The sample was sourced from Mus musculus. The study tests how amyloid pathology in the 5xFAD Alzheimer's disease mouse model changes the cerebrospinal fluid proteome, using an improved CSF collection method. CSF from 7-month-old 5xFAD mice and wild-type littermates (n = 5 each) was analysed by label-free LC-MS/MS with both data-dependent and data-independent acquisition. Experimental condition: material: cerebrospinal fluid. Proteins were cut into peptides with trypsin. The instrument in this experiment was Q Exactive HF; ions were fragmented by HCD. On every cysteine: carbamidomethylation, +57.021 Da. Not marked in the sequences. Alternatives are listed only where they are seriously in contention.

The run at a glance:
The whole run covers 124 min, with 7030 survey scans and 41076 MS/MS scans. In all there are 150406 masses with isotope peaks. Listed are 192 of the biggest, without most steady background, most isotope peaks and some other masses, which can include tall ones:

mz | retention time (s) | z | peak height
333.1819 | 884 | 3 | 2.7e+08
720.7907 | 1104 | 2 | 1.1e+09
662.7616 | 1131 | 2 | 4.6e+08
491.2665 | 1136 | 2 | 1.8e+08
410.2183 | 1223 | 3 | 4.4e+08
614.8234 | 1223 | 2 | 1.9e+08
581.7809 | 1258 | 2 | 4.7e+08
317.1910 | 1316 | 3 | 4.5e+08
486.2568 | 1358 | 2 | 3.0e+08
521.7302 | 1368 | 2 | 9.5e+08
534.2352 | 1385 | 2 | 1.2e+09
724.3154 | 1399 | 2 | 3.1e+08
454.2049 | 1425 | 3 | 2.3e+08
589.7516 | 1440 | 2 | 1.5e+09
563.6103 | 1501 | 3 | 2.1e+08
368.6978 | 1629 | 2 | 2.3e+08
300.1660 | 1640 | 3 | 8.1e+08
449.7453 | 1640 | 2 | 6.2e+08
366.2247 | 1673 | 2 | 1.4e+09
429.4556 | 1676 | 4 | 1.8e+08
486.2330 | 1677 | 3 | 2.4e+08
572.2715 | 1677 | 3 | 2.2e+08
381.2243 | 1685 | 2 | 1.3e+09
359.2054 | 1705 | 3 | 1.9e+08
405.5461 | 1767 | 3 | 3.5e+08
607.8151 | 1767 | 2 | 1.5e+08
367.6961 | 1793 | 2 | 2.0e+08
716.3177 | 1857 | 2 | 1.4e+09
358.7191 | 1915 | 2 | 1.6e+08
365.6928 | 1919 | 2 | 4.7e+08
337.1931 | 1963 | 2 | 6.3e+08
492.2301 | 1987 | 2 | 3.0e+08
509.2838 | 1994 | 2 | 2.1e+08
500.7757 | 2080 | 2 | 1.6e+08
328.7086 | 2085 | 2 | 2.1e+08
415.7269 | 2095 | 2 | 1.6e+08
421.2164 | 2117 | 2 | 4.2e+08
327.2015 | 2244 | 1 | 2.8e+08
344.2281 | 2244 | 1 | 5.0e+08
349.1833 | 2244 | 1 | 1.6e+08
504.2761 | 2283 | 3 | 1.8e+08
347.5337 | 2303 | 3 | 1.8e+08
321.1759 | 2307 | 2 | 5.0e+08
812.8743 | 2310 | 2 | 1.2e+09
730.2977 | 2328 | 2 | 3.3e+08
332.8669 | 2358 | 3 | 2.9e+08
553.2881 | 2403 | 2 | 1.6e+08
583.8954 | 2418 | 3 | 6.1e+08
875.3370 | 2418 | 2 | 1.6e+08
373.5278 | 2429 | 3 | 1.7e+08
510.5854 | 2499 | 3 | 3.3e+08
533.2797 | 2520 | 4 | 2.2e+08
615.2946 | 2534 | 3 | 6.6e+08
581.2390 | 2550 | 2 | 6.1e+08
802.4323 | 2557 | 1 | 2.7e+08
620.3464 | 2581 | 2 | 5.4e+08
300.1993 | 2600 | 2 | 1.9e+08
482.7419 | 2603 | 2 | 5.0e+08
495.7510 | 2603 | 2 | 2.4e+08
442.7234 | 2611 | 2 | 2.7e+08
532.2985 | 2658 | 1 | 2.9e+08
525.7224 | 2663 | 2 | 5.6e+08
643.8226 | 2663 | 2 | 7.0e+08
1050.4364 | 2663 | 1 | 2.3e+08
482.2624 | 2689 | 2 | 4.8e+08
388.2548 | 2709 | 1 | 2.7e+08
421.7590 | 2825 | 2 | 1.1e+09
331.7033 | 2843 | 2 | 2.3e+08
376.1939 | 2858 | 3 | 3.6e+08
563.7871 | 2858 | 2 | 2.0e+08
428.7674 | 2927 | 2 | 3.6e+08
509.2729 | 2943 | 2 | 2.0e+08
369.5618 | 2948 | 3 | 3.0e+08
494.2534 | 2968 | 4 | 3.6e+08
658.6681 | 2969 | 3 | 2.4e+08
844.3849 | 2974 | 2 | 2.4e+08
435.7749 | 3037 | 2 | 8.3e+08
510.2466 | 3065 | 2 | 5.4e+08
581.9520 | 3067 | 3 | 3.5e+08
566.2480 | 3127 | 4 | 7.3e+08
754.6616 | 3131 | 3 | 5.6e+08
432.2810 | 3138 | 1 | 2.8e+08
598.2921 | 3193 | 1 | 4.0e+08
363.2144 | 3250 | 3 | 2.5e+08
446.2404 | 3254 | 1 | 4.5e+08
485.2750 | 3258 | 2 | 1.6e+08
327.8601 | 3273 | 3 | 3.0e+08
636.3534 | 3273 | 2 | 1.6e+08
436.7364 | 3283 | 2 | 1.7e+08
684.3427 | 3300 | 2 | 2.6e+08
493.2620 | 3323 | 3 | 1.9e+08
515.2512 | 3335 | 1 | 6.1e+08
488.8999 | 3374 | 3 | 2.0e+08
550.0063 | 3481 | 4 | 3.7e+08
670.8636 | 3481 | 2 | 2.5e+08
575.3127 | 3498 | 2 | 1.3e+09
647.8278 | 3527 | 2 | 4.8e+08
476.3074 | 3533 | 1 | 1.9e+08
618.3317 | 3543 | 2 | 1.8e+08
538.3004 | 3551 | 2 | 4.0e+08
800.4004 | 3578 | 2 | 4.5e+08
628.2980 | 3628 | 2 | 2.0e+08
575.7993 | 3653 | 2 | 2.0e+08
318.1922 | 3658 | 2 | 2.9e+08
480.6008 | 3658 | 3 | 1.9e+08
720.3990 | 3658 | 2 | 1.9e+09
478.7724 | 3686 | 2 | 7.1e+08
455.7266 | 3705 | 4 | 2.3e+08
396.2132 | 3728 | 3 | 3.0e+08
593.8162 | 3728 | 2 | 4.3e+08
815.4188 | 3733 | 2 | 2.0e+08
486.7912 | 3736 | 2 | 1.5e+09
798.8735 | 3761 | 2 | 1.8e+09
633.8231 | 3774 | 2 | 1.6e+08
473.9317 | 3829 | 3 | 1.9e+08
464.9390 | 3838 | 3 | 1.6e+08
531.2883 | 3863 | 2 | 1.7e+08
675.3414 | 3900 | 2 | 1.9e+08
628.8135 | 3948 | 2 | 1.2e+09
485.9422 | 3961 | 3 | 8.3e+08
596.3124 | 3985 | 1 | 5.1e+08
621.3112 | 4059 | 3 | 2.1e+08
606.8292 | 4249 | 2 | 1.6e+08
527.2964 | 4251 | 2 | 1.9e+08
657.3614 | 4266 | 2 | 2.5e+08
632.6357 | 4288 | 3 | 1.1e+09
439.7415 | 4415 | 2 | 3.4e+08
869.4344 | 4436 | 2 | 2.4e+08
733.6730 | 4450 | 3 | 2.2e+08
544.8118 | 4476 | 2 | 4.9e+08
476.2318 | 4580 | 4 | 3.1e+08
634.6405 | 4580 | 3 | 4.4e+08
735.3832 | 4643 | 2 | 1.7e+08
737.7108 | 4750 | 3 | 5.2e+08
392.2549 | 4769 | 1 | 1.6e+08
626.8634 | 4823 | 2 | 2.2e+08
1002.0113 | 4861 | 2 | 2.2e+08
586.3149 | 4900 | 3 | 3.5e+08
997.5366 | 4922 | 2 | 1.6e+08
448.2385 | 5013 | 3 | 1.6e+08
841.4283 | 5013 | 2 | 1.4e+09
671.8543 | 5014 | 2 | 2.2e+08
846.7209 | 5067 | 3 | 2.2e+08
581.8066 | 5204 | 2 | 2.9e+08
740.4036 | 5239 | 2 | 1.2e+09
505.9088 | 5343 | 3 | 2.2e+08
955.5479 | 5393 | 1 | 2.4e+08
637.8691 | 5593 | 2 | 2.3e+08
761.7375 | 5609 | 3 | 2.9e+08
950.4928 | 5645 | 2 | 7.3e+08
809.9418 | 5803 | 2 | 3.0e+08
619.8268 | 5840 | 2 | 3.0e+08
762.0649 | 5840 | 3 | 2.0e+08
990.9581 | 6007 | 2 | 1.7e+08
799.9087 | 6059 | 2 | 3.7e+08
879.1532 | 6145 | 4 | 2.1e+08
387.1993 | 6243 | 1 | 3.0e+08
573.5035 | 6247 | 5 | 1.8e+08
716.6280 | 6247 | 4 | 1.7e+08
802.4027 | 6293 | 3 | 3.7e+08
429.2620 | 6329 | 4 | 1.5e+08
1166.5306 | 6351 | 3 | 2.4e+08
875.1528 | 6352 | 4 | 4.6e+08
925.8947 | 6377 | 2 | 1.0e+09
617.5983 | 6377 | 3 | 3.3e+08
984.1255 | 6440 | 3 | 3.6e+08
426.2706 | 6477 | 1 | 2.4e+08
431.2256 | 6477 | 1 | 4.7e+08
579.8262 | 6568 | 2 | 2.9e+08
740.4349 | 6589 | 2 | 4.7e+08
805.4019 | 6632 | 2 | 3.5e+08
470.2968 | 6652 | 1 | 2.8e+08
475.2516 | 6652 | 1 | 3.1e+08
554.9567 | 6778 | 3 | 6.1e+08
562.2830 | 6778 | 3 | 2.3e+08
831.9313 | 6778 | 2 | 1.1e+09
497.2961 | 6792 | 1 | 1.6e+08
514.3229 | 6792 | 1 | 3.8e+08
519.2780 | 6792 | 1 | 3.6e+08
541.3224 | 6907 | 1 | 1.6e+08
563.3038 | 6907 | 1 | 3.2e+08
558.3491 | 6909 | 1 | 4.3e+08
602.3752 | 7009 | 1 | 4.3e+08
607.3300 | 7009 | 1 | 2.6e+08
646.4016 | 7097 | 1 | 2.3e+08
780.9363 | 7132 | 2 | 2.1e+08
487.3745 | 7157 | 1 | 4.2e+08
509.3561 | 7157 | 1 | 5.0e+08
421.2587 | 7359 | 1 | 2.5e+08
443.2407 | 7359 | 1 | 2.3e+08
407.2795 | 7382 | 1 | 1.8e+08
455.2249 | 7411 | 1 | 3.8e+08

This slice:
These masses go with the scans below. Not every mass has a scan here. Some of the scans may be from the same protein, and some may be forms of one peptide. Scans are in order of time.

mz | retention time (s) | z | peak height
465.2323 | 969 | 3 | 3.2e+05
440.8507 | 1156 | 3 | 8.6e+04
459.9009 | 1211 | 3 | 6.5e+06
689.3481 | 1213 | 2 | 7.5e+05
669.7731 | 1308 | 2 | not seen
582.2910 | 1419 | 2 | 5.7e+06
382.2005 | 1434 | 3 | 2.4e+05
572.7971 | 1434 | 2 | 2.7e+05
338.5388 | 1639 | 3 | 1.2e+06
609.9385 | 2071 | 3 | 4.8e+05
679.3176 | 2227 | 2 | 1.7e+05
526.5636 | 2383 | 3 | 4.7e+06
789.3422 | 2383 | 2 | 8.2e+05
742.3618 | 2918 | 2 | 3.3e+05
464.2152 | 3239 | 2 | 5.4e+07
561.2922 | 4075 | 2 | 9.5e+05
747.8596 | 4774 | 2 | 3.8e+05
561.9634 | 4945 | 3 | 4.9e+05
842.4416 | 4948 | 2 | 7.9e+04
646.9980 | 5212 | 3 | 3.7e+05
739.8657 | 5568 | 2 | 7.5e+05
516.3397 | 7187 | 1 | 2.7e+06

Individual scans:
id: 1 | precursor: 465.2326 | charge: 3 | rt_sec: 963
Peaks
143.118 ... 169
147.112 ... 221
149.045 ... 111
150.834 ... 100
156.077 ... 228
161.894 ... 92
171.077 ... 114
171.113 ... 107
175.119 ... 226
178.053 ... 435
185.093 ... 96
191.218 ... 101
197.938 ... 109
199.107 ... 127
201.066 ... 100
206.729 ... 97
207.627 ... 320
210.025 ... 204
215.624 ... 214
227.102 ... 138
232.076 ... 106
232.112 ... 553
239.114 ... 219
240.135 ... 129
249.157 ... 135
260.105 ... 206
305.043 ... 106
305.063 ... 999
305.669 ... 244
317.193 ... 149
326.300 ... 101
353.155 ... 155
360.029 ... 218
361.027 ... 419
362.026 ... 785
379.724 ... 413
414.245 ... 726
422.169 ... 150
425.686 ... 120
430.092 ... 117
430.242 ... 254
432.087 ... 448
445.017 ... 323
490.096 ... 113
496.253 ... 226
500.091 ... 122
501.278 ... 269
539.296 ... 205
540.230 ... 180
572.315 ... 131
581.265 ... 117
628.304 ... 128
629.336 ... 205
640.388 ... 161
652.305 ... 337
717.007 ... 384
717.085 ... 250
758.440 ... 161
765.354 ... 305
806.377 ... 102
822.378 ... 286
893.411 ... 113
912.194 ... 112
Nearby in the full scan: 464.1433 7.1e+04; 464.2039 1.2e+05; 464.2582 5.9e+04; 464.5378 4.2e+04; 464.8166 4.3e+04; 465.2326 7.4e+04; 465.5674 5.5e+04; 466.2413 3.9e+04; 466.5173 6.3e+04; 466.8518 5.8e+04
What it could be:
- LGTHGDAP(ox)GASPAAR (confidence 90%)
Source protein: Sortilin-related receptor (Sorl1, O88307)
Annotated peaks:
a2 143.12
b2 171.11
y1 175.12
y4²⁺ 207.63
int. PAA 240.14
y3 317.19
int. GTHG 353.16
y4 414.25
y5 501.28
y6 572.32
b6 581.27
y7 629.34
b7 652.31
b8 765.35
b9 822.38
b10 893.41

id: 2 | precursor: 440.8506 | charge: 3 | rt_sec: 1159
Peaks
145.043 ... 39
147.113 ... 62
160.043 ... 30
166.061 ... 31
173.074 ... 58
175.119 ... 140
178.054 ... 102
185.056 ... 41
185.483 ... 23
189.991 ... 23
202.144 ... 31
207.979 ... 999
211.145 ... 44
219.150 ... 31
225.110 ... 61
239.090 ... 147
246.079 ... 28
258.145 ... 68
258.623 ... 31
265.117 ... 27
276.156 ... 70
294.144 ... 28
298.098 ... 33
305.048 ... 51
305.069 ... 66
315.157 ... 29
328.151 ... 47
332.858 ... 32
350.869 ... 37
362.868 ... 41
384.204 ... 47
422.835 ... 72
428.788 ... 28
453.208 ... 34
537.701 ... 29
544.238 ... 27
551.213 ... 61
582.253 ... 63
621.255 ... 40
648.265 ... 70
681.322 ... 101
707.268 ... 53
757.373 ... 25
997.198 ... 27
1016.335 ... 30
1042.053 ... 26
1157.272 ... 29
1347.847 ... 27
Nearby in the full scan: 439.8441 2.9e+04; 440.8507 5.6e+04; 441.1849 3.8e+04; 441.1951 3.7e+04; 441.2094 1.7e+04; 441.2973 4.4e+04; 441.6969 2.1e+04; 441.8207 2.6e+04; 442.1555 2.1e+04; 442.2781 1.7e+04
What it could be:
- FVHCEPCDEK (confidence 90%)
Source protein: Insulin-like growth factor-binding protein 5 (Igfbp5, Q07079)
Annotated peaks:
y1 147.11
a2 219.15
y2-H2O 258.15
y2 276.16
b3 384.20
y8²⁺ 537.70
b4 544.24
y4 551.21
y5 648.27

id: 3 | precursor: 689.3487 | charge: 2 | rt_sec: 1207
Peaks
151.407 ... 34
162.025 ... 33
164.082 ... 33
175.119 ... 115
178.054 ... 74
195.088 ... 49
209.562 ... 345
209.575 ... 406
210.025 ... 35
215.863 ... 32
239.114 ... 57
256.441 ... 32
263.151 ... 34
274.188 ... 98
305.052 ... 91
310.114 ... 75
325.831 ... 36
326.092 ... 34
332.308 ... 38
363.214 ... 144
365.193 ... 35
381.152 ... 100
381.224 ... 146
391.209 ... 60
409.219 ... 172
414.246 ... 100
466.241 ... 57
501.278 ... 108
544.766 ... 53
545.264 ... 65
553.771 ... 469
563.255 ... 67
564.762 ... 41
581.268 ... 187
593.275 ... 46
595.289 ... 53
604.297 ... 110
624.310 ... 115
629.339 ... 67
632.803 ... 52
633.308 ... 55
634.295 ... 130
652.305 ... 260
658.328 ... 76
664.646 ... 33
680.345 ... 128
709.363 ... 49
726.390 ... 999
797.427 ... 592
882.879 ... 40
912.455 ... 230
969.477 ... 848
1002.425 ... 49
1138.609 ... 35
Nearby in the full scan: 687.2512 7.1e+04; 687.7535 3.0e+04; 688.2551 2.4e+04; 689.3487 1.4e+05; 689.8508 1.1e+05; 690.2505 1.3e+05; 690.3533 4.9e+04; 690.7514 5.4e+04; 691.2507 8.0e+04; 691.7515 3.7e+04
Compared with scan 1, this peptide measures about 15.99 Da lighter. The peaks in common include scan 1's b6, b7, y1, y4, y5 and y7.
What it could be:
- LGTHGDAPGASPAAR (confidence 99%)
Source protein: Sortilin-related receptor (Sorl1, O88307)
Annotated peaks:
y1 175.12
int. HG 195.09
int. TH 239.11
int. HGD 310.11
int. HGDA 381.15
a4 381.22
b4-H2O 391.21
b4 409.22
y4 414.25
b5 466.24
y5 501.28
y12-H2O²⁺ 544.77
y12-H2O²⁺ isotope 545.26
y12²⁺ 553.77
b6-H2O 563.26
b6 581.27
y13-H2O²⁺ 595.29
y13²⁺ 604.30
a7 624.31
y7 629.34
y14²⁺ 632.80
y14²⁺ isotope 633.31
b7-H2O 634.30
b7 652.31
p-H2O²⁺ 680.35
y8-NH3 709.36
y8 726.39
y9 797.43
y10 912.46
y11 969.48

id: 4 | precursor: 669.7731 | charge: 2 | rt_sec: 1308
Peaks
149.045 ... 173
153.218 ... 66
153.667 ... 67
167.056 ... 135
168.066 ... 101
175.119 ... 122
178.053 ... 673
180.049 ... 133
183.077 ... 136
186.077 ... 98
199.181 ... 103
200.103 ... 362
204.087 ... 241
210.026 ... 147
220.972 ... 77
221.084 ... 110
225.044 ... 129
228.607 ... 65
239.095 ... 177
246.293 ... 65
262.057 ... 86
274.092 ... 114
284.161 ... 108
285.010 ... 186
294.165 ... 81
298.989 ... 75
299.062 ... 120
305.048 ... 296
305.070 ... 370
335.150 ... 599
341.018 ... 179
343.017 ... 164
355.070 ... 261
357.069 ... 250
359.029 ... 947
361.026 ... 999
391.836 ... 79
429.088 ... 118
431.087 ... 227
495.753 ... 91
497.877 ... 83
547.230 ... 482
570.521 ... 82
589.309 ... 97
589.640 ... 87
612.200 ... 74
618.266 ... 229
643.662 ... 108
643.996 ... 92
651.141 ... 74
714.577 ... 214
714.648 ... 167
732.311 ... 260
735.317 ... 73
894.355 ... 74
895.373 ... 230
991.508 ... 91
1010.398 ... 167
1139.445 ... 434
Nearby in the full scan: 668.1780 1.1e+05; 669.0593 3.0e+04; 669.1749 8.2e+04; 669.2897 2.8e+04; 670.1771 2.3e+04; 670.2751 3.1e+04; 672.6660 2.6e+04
What it could be:
- AQEDYNAPDCR (confidence 99%)
Source protein: Otoraplin (Otor, Q9JIE3)
Annotated peaks:
y1 175.12
b2-NH3 183.08
b2 200.10
y2 335.15
y4 547.23
y5 618.27
y6 732.31
y7 895.37
y8 1010.40
y9 1139.45

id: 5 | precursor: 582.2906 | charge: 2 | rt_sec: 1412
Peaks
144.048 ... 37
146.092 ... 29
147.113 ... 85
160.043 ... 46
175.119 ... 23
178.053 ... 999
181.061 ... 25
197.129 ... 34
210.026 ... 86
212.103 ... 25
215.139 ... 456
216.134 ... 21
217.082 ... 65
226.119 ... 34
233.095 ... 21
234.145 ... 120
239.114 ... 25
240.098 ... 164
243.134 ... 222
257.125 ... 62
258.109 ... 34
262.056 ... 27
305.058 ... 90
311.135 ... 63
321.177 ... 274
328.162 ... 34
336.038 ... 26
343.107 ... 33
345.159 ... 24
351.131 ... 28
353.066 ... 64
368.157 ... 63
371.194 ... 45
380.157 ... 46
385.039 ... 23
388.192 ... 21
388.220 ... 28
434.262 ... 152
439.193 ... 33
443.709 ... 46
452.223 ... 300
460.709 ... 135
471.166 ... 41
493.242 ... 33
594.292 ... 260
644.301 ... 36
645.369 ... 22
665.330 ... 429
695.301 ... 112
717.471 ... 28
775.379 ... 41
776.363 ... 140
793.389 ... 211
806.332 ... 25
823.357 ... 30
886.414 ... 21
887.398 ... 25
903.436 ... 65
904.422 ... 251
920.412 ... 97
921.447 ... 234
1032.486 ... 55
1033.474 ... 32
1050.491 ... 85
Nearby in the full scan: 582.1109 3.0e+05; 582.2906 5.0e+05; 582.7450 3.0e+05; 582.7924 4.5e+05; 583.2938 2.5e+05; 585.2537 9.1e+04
What it could be:
- LEQQACLSSK (confidence 99%)
Source protein: Testican-2 (Spock2, Q9ER58)
Annotated peaks:
y1 147.11
a2 215.14
y2-H2O 216.13
y2 234.15
int. EQ-H2O 240.10
b2 243.13
int. QQ 257.13
int. EQ 258.11
y3 321.18
int. QQA 328.16
int. ACL 345.16
b3 371.19
y7-H2O²⁺ 388.19
y4 434.26
y8-H2O²⁺ 452.22
y5 594.29
y6 665.33
y7-H2O 775.38
y7-NH3 776.36
y7 793.39
y8-H2O 903.44
y8-NH3 904.42
y8 921.45
y9-H2O 1032.49
y9 1050.49

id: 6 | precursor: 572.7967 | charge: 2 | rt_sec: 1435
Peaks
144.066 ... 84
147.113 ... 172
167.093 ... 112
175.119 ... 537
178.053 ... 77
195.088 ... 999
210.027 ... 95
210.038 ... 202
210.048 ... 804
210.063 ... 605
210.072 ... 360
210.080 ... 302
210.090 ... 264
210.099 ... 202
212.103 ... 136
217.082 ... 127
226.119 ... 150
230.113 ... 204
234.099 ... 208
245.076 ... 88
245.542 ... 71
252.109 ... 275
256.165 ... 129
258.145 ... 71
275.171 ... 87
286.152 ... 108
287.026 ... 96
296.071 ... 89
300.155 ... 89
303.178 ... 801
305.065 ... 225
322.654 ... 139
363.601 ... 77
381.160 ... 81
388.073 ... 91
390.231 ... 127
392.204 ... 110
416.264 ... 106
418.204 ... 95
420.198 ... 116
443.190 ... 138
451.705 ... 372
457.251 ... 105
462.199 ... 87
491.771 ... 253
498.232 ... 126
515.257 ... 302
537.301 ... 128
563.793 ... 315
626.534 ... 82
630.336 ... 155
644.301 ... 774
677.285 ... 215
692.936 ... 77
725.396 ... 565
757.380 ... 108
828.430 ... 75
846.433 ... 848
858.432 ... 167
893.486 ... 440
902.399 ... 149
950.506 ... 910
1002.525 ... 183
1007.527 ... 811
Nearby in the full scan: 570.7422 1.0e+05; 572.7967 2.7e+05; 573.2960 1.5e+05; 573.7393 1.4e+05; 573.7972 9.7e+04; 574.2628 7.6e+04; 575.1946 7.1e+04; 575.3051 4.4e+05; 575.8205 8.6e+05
What it could be:
- HGGPAPLPQDR (confidence 98%)
Source protein: Sortilin-related receptor (Sorl1, O88307)
Annotated peaks:
a2 167.09
y1 175.12
b2 195.09
int. GGP 212.10
int. GPA 226.12
b3-H2O 234.10
b3 252.11
a5 392.20
y3 418.20
b5 420.20
y4-NH3 498.23
y4 515.26
p-H2O²⁺ 563.79
b7 630.34
y6 725.40
y8 893.49
y9 950.51
y10 1007.53

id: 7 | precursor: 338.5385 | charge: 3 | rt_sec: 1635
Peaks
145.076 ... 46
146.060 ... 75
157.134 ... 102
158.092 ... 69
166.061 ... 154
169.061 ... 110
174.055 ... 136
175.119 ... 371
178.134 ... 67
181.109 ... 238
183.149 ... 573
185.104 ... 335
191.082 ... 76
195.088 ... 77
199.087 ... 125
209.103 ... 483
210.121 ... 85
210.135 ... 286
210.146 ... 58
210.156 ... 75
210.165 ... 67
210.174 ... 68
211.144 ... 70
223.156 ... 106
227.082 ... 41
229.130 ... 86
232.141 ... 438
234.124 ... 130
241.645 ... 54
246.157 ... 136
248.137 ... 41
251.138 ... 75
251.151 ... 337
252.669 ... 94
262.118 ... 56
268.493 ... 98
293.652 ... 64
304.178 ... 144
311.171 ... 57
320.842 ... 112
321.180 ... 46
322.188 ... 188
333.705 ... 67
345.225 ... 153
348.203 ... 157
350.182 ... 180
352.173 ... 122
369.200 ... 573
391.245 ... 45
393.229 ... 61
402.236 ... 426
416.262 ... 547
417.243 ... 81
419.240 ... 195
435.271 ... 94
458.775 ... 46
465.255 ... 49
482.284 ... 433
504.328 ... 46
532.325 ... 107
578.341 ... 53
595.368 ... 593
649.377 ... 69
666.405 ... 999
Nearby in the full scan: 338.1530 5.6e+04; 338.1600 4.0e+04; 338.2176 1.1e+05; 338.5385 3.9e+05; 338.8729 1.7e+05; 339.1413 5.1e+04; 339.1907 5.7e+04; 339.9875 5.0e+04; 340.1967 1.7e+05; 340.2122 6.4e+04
What it could be:
- PLHALLHGR (confidence 99%)
Source protein: Insulin-like growth factor-binding protein 5 (Igfbp5, Q07079)
Annotated peaks:
y1-NH3 158.09
y1 175.12
int. HA-CO 181.11
a2 183.15
y3²⁺ 185.10
int. HG 195.09
int. HA 209.10
b2 211.14
int. LH-CO 223.16
y2 232.14
y4²⁺ 241.65
int. LH 251.15
y7³⁺ 268.49
int. LHA 322.19
y6²⁺ 333.71
b3 348.20
y3-NH3 352.17
y3 369.20
a4 391.25
y7²⁺ 402.24
b4 419.24
int. LHAL 435.27
y8²⁺ 458.78
y4-NH3 465.26
y4 482.28
a5 504.33
b5 532.33
y5-NH3 578.34
y5 595.37
y6-NH3 649.38
y6 666.41

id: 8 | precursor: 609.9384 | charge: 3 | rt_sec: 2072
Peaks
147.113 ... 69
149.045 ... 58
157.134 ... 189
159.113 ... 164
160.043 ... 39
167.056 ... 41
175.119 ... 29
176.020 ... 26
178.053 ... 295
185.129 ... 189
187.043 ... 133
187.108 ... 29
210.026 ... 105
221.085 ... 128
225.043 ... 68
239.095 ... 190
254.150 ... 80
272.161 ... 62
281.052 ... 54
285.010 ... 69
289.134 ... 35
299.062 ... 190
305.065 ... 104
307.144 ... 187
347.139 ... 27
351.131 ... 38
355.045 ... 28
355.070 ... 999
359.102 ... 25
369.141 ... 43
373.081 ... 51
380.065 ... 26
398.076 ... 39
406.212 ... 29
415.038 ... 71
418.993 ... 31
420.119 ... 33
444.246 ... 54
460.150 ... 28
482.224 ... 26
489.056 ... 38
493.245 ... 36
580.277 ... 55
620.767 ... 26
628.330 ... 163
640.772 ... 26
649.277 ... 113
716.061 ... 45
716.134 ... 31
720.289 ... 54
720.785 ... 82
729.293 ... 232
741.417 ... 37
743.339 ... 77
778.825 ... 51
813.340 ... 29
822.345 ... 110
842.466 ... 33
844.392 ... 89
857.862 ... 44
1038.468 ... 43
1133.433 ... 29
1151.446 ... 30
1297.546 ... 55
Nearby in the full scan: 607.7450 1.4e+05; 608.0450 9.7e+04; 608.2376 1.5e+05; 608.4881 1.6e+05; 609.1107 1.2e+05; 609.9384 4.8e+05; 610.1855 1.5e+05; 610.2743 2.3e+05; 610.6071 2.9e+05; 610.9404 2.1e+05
What it could be:
- LASVCGSDGHTYSSVCK (confidence 99%)
Source protein: Testican-2 (Spock2, Q9ER58)
Annotated peaks:
y1 147.11
a2 157.13
b2 185.13
b3-H2O 254.15
b3 272.16
y2-H2O 289.13
y2 307.14
int. SVC 347.14
y3 406.21
int. CGSD 420.12
y8-H2O²⁺ 482.22
y4 493.25
y5 580.28
y11²⁺ 620.77
y12²⁺ 649.28
y13-H2O²⁺ 720.29
y13-NH3²⁺ 720.79
y13²⁺ 729.29
y6 743.34
y14²⁺ 778.83
y15-H2O²⁺ 813.34
y15²⁺ 822.35
y7 844.39
y16²⁺ 857.86
y9 1038.47
y12 1297.55

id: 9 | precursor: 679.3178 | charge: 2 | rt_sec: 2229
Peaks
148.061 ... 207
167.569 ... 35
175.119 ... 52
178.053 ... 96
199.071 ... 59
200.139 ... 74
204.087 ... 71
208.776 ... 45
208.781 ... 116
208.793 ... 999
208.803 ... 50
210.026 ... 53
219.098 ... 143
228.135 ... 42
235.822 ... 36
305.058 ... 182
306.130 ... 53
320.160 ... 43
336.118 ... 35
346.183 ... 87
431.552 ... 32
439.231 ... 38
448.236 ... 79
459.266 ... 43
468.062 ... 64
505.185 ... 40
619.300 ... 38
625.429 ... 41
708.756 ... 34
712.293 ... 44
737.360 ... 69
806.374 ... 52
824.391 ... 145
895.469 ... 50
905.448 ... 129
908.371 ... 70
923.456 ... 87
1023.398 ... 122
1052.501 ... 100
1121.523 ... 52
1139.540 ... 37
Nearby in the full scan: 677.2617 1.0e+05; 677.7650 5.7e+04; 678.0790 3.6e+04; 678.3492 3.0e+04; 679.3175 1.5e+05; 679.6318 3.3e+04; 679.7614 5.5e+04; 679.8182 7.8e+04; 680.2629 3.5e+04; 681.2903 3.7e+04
What it could be:
- NIIHGSDSVESAE (confidence 99%)
Source protein: Nucleoside diphosphate kinase B (Nme2, Q01768)
Annotated peaks:
y1 148.06
a2 200.14
y2 219.10
b2 228.14
y3 306.13
b7 737.36
b8-H2O 806.37
b8 824.39
a9 895.47
b9-H2O 905.45
b9 923.46
b10 1052.50
b11-H2O 1121.52
b11 1139.54

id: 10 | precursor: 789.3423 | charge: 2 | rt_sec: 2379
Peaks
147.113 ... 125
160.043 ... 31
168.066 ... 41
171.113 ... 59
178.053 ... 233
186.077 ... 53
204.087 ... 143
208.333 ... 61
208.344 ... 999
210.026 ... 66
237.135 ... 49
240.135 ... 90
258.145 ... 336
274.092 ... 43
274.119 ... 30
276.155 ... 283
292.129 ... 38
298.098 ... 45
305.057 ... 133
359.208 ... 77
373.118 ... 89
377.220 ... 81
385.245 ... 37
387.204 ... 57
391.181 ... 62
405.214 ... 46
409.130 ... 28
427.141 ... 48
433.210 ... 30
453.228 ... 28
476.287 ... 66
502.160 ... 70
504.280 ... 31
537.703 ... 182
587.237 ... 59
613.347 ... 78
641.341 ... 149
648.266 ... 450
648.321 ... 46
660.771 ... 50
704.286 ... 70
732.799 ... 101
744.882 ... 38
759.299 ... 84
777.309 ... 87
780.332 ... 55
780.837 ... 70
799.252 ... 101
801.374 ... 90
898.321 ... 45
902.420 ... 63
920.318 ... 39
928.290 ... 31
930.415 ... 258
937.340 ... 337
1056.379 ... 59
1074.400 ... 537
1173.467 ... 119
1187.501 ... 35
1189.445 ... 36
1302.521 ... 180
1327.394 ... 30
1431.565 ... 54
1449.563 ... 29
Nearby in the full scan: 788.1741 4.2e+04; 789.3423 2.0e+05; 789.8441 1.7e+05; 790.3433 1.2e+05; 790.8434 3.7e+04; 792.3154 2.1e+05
Relative to scan 2, the neutral mass is about 257.14 Da heavier. Recurring here: scan 2's y1, y2, y5 and y8²⁺. Shifted by that mass: that scan's b3 to 641.34 (b6 here), b4 to 801.37 (b7 here).
What it could be:
- LGSFVHCEPCDEK (confidence 99%)
Source protein: Insulin-like growth factor-binding protein 5 (Igfbp5, Q07079)
Annotated peaks:
y1 147.11
b2 171.11
int. VH 237.14
b3-H2O 240.14
b3 258.15
int. GSF-H2O 274.12
y2 276.16
int. GSF 292.13
int. HC 298.10
int. PCD 373.12
a4 377.22
b4-H2O 387.20
y3 391.18
b4 405.21
int. HCE-H2O 409.13
int. HCE 427.14
a5 476.29
int. EPCD 502.16
b5 504.28
y8²⁺ 537.70
y9²⁺ 587.24
a6 613.35
b6 641.34
y5 648.27
y10²⁺ 660.77
y11²⁺ 704.29
y12²⁺ 732.80
y6-H2O 759.30
y6 777.31
p-H2O²⁺ 780.33
p-H2O²⁺ isotope 780.84
b7 801.37
a8 902.42
y7-NH3 920.32
b8 930.42
y7 937.34
y8-H2O 1056.38
y8 1074.40
y9 1173.47
b10 1187.50
b11 1302.52
b12 1431.57

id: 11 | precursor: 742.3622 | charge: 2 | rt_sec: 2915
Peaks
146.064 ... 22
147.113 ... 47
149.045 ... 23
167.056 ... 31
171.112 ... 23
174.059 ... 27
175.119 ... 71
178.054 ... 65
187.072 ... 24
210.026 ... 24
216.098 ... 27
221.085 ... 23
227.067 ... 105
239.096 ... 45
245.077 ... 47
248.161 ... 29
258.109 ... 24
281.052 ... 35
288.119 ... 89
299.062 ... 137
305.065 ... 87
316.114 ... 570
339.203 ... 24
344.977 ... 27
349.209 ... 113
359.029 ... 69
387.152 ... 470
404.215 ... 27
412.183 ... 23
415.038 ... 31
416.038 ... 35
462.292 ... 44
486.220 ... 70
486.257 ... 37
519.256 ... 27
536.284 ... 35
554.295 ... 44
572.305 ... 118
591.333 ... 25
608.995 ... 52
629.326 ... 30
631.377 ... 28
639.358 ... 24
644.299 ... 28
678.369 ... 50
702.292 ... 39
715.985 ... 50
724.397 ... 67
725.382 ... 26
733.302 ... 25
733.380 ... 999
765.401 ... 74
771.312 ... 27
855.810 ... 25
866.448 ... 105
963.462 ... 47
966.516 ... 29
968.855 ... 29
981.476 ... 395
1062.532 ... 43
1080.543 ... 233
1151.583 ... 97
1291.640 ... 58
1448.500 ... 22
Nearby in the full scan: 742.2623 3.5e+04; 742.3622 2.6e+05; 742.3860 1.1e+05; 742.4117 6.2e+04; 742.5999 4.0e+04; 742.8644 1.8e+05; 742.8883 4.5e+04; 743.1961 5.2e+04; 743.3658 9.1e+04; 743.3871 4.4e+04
What it could be: unassigned

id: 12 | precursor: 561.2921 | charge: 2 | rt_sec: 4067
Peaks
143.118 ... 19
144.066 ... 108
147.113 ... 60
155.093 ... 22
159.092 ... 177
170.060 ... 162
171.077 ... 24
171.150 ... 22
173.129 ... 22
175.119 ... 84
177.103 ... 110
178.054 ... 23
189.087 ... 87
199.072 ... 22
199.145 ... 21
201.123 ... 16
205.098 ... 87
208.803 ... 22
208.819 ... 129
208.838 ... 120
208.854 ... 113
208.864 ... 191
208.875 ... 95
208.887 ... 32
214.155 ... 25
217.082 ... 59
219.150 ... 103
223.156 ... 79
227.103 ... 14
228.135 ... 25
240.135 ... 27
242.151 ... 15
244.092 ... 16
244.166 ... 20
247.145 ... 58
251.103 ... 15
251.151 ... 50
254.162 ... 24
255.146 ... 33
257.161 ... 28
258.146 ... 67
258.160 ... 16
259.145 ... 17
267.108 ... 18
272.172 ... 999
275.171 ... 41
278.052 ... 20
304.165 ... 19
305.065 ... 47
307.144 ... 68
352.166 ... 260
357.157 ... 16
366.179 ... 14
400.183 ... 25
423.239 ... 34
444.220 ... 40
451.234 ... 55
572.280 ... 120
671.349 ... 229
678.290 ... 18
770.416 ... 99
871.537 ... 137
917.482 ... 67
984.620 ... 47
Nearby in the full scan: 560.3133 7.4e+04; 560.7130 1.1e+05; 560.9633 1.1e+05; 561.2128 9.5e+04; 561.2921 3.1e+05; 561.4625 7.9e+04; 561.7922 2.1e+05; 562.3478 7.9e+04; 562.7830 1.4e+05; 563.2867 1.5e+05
What it could be:
- GFFVVQGDPR (confidence 99%)
Source protein: Sortilin-related receptor (Sorl1, O88307)
Annotated peaks:
int. VV-CO 171.15
y1 175.12
a2 177.10
int. VV 199.15
b2 205.10
int. FV-CO 219.15
int. VQ 228.14
int. FV 247.15
y2-H2O 254.16
y2-NH3 255.15
y2 272.17
b3 352.17
int. VQGD 400.18
a4 423.24
y4 444.22
b4 451.23
y5 572.28
y6 671.35
y7 770.42
y8 917.48

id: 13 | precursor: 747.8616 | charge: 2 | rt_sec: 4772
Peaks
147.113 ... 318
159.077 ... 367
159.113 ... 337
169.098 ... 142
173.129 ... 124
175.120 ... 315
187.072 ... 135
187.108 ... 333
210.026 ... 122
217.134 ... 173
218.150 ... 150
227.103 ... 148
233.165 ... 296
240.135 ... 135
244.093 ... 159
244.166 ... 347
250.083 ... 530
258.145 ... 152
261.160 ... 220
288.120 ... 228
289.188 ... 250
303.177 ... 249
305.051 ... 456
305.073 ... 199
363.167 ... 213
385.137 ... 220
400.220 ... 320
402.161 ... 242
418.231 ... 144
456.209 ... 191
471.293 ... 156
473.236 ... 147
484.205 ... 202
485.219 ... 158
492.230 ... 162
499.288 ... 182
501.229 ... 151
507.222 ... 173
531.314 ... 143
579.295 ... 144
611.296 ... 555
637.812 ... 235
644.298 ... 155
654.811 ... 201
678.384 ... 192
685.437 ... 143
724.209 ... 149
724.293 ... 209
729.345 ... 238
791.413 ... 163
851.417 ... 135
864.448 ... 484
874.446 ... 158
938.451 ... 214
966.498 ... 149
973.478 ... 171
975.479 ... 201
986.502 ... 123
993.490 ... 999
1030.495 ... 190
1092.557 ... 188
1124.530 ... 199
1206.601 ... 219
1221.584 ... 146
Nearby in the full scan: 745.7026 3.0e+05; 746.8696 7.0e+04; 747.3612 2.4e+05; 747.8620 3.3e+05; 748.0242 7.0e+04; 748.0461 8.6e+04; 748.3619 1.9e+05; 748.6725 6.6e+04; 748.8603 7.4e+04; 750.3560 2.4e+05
What it could be:
- SVSPWM(ox)SVLSEEK (confidence 95%)
Source protein: Neuronal vesicle trafficking-associated protein 1 (Nsg1, Q62092)
Annotated peaks:
y1 147.11
a2 159.11
b2-H2O 169.10
b2 187.11
y2-H2O 258.15
y4 492.23
y10-CH4SO²⁺ 579.30
y10²⁺ 611.30
y11²⁺ 654.81
y7 791.41
y8-CH4SO 874.45
y8 938.45
y9 1124.53
y10 1221.58

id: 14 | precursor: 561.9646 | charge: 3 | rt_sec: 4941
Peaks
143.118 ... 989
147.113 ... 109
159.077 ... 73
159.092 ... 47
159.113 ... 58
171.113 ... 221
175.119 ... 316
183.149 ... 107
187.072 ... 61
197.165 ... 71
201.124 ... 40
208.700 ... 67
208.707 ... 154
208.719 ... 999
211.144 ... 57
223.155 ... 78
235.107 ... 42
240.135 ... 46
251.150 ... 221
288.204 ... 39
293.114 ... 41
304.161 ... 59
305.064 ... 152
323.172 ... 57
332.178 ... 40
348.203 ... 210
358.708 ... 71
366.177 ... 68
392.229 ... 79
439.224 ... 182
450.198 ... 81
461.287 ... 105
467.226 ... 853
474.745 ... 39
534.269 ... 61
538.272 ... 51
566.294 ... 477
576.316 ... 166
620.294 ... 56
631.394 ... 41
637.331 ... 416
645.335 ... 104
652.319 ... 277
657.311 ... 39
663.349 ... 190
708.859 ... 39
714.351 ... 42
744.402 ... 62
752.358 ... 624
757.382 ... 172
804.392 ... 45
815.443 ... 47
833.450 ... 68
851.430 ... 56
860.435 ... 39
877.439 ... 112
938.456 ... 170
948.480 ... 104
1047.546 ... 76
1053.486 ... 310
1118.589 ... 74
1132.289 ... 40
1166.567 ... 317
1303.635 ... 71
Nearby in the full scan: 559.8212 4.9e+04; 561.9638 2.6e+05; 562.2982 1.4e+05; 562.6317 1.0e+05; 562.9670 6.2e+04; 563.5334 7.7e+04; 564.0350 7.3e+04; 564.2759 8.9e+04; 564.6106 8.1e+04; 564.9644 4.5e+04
What it could be:
- GLPLHLDSVDAVYER (confidence 99%)
Source protein: Matrix metalloproteinase-17 (Mmp17, Q9R0S3)
Annotated peaks:
a2 143.12
int. DA-CO 159.08
b2 171.11
y1 175.12
int. LP-CO 183.15
int. DA 187.07
int. LP 211.14
int. LH-CO 223.16
int. LH 251.15
int. YE 293.11
y2 304.16
int. PLH 348.20
int. HLD 366.18
y3-NH3 450.20
int. LPLH 461.29
y3 467.23
y4 566.29
int. PLHLD 576.32
b6 631.39
y5 637.33
y11²⁺ 652.32
int. PLHLDS 663.35
y12²⁺ 708.86
y6 752.36
y13²⁺ 757.38
b8-H2O 815.44
b8 833.45
y7 851.43
y8 938.46
b10 1047.55
y9 1053.49
b11 1118.59
y10 1166.57
y11 1303.64

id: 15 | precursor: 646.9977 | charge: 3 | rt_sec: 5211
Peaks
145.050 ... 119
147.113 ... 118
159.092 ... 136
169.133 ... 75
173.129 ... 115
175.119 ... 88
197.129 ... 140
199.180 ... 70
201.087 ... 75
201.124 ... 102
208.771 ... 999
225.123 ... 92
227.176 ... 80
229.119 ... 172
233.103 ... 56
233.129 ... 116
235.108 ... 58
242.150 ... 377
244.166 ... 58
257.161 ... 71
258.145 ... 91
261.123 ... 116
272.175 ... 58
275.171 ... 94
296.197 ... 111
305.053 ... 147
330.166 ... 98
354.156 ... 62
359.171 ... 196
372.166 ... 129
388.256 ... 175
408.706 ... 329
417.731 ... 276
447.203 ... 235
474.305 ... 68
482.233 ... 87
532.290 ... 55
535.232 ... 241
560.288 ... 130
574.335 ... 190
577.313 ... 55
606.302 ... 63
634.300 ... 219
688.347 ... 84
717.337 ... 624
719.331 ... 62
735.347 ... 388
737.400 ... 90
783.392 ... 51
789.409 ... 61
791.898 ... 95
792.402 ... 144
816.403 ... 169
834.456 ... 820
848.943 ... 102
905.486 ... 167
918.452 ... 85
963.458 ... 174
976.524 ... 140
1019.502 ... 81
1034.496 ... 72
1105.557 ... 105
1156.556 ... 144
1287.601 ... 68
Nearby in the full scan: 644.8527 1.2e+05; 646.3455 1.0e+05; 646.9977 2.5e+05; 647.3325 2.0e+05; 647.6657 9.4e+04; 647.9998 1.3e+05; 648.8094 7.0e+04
What it could be:
- HAYYVTVEAAPYWLQK (confidence 99%)
Source protein: Neural cell adhesion molecule L1 (L1cam, P11627)
Annotated peaks:
y1 147.11
immonium W 159.09
int. VT-CO 173.13
int. EA 201.09
int. VT 201.12
int. VE 229.12
int. PY-CO 233.13
int. AY 235.11
int. LQ 242.15
y2-H2O 257.16
y2-NH3 258.15
int. PY 261.12
y2 275.17
int. TVE 330.17
b3-H2O 354.16
b6-H2O²⁺ 359.17
b3 372.17
y3 388.26
b7-H2O²⁺ 408.71
y6²⁺ 417.73
int. PYW 447.20
b8²⁺ 482.23
b4 535.23
int. PYWL 560.29
y4 574.34
a5 606.30
b5 634.30
int. PYWLQ 688.35
b6-H2O 717.34
b6 735.35
y5 737.40
b7-H2O 816.40
y6 834.46
y7 905.49
b8 963.46
y8 976.52
b9 1034.50

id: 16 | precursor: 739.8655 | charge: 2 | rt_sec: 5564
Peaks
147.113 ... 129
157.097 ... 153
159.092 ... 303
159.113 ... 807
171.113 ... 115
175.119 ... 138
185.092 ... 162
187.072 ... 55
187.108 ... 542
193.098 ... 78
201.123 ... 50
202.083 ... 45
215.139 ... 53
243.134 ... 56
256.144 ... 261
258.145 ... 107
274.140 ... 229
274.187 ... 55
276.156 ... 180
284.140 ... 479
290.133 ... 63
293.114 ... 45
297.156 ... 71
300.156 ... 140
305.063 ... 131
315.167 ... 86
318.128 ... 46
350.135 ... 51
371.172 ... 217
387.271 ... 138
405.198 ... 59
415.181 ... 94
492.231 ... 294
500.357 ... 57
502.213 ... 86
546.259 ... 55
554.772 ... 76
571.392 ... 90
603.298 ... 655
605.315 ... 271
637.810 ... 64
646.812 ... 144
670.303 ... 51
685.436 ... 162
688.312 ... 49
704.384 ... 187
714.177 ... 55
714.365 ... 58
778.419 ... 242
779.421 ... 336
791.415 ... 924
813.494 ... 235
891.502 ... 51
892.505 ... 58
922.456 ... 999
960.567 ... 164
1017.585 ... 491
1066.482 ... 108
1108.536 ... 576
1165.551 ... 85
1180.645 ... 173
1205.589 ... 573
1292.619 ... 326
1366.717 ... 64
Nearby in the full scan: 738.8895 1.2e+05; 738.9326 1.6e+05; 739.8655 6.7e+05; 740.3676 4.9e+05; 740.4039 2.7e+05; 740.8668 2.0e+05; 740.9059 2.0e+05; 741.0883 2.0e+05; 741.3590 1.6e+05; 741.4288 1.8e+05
Relative to scan 13, the neutral mass is about 15.99 Da lighter. Shared peaks include scan 13's b2, y1, y4 and y7. Moved by the same mass, divided by the ion's charge: scan 13's y8 to 922.46, y9 to 1108.54, y10 to 1205.59, y10²⁺ to 603.30, y11²⁺ to 646.81.
What it could be:
- SVSPWMSVLSEEK (confidence 99%)
Source protein: Neuronal vesicle trafficking-associated protein 1 (Nsg1, Q62092)
Annotated peaks:
y1 147.11
int. SP-CO 157.10
immonium W 159.09
a2 159.11
int. SP 185.09
b2 187.11
int. LS 201.12
int. PW-CO 256.14
y2-H2O 258.15
b3 274.14
y2 276.16
int. PW 284.14
int. WM-CO 290.13
int. WM 318.13
int. SPW 371.17
y3 405.20
int. PWM 415.18
y4 492.23
int. SPWM 502.21
y9-NH3²⁺ 546.26
y9²⁺ 554.77
y10²⁺ 603.30
y5 605.32
y11-H2O²⁺ 637.81
y11²⁺ 646.81
b6-H2O 670.30
b6 688.31
y6 704.38
int. PWMSVL 714.37
y7 791.42
y8 922.46
y9 1108.54
y10 1205.59
y11 1292.62

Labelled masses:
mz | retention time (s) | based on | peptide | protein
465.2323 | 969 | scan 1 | LGTHGDAP(ox)GASPAAR | Sorl1
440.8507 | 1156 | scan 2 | FVHCEPCDEK | Igfbp5
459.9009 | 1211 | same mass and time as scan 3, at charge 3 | LGTHGDAPGASPAAR | Sorl1
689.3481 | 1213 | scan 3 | LGTHGDAPGASPAAR | Sorl1
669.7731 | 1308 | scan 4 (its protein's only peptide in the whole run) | AQEDYNAPDCR | Otor (rests on one peptide)
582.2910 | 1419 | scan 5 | LEQQACLSSK | Spock2
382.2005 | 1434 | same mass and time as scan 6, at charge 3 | HGGPAPLPQDR | Sorl1
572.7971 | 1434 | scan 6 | HGGPAPLPQDR | Sorl1
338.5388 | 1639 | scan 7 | PLHALLHGR | Igfbp5
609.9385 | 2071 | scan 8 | LASVCGSDGHTYSSVCK | Spock2
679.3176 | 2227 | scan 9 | NIIHGSDSVESAE | Nme2
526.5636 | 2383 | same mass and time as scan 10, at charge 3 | LGSFVHCEPCDEK | Igfbp5
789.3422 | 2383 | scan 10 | LGSFVHCEPCDEK | Igfbp5
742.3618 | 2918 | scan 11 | unlabelled | -
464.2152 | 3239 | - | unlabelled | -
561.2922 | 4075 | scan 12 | GFFVVQGDPR | Sorl1
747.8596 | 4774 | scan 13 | SVSPWM(ox)SVLSEEK | Nsg1
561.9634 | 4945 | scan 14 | GLPLHLDSVDAVYER | Mmp17
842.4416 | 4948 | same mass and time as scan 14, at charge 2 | GLPLHLDSVDAVYER | Mmp17
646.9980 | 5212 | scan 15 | HAYYVTVEAAPYWLQK | L1cam
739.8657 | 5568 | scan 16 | SVSPWMSVLSEEK | Nsg1
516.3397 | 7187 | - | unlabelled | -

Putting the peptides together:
- Scans 1, 3, 6 and 12: 3 peptides of Sortilin-related receptor (Sorl1, O88307). These scans cover residues 36-56 and 60-74 of its 2215 residues.
- Scans 2, 7 and 10: 3 peptides of Insulin-like growth factor-binding protein 5 (Igfbp5, Q07079). These scans cover residues 20-32 and 88-96 of its 271 residues.
- Scans 5 and 8: 2 peptides of Testican-2 (Spock2, Q9ER58). These scans cover residues 144-170 of its 423 residues.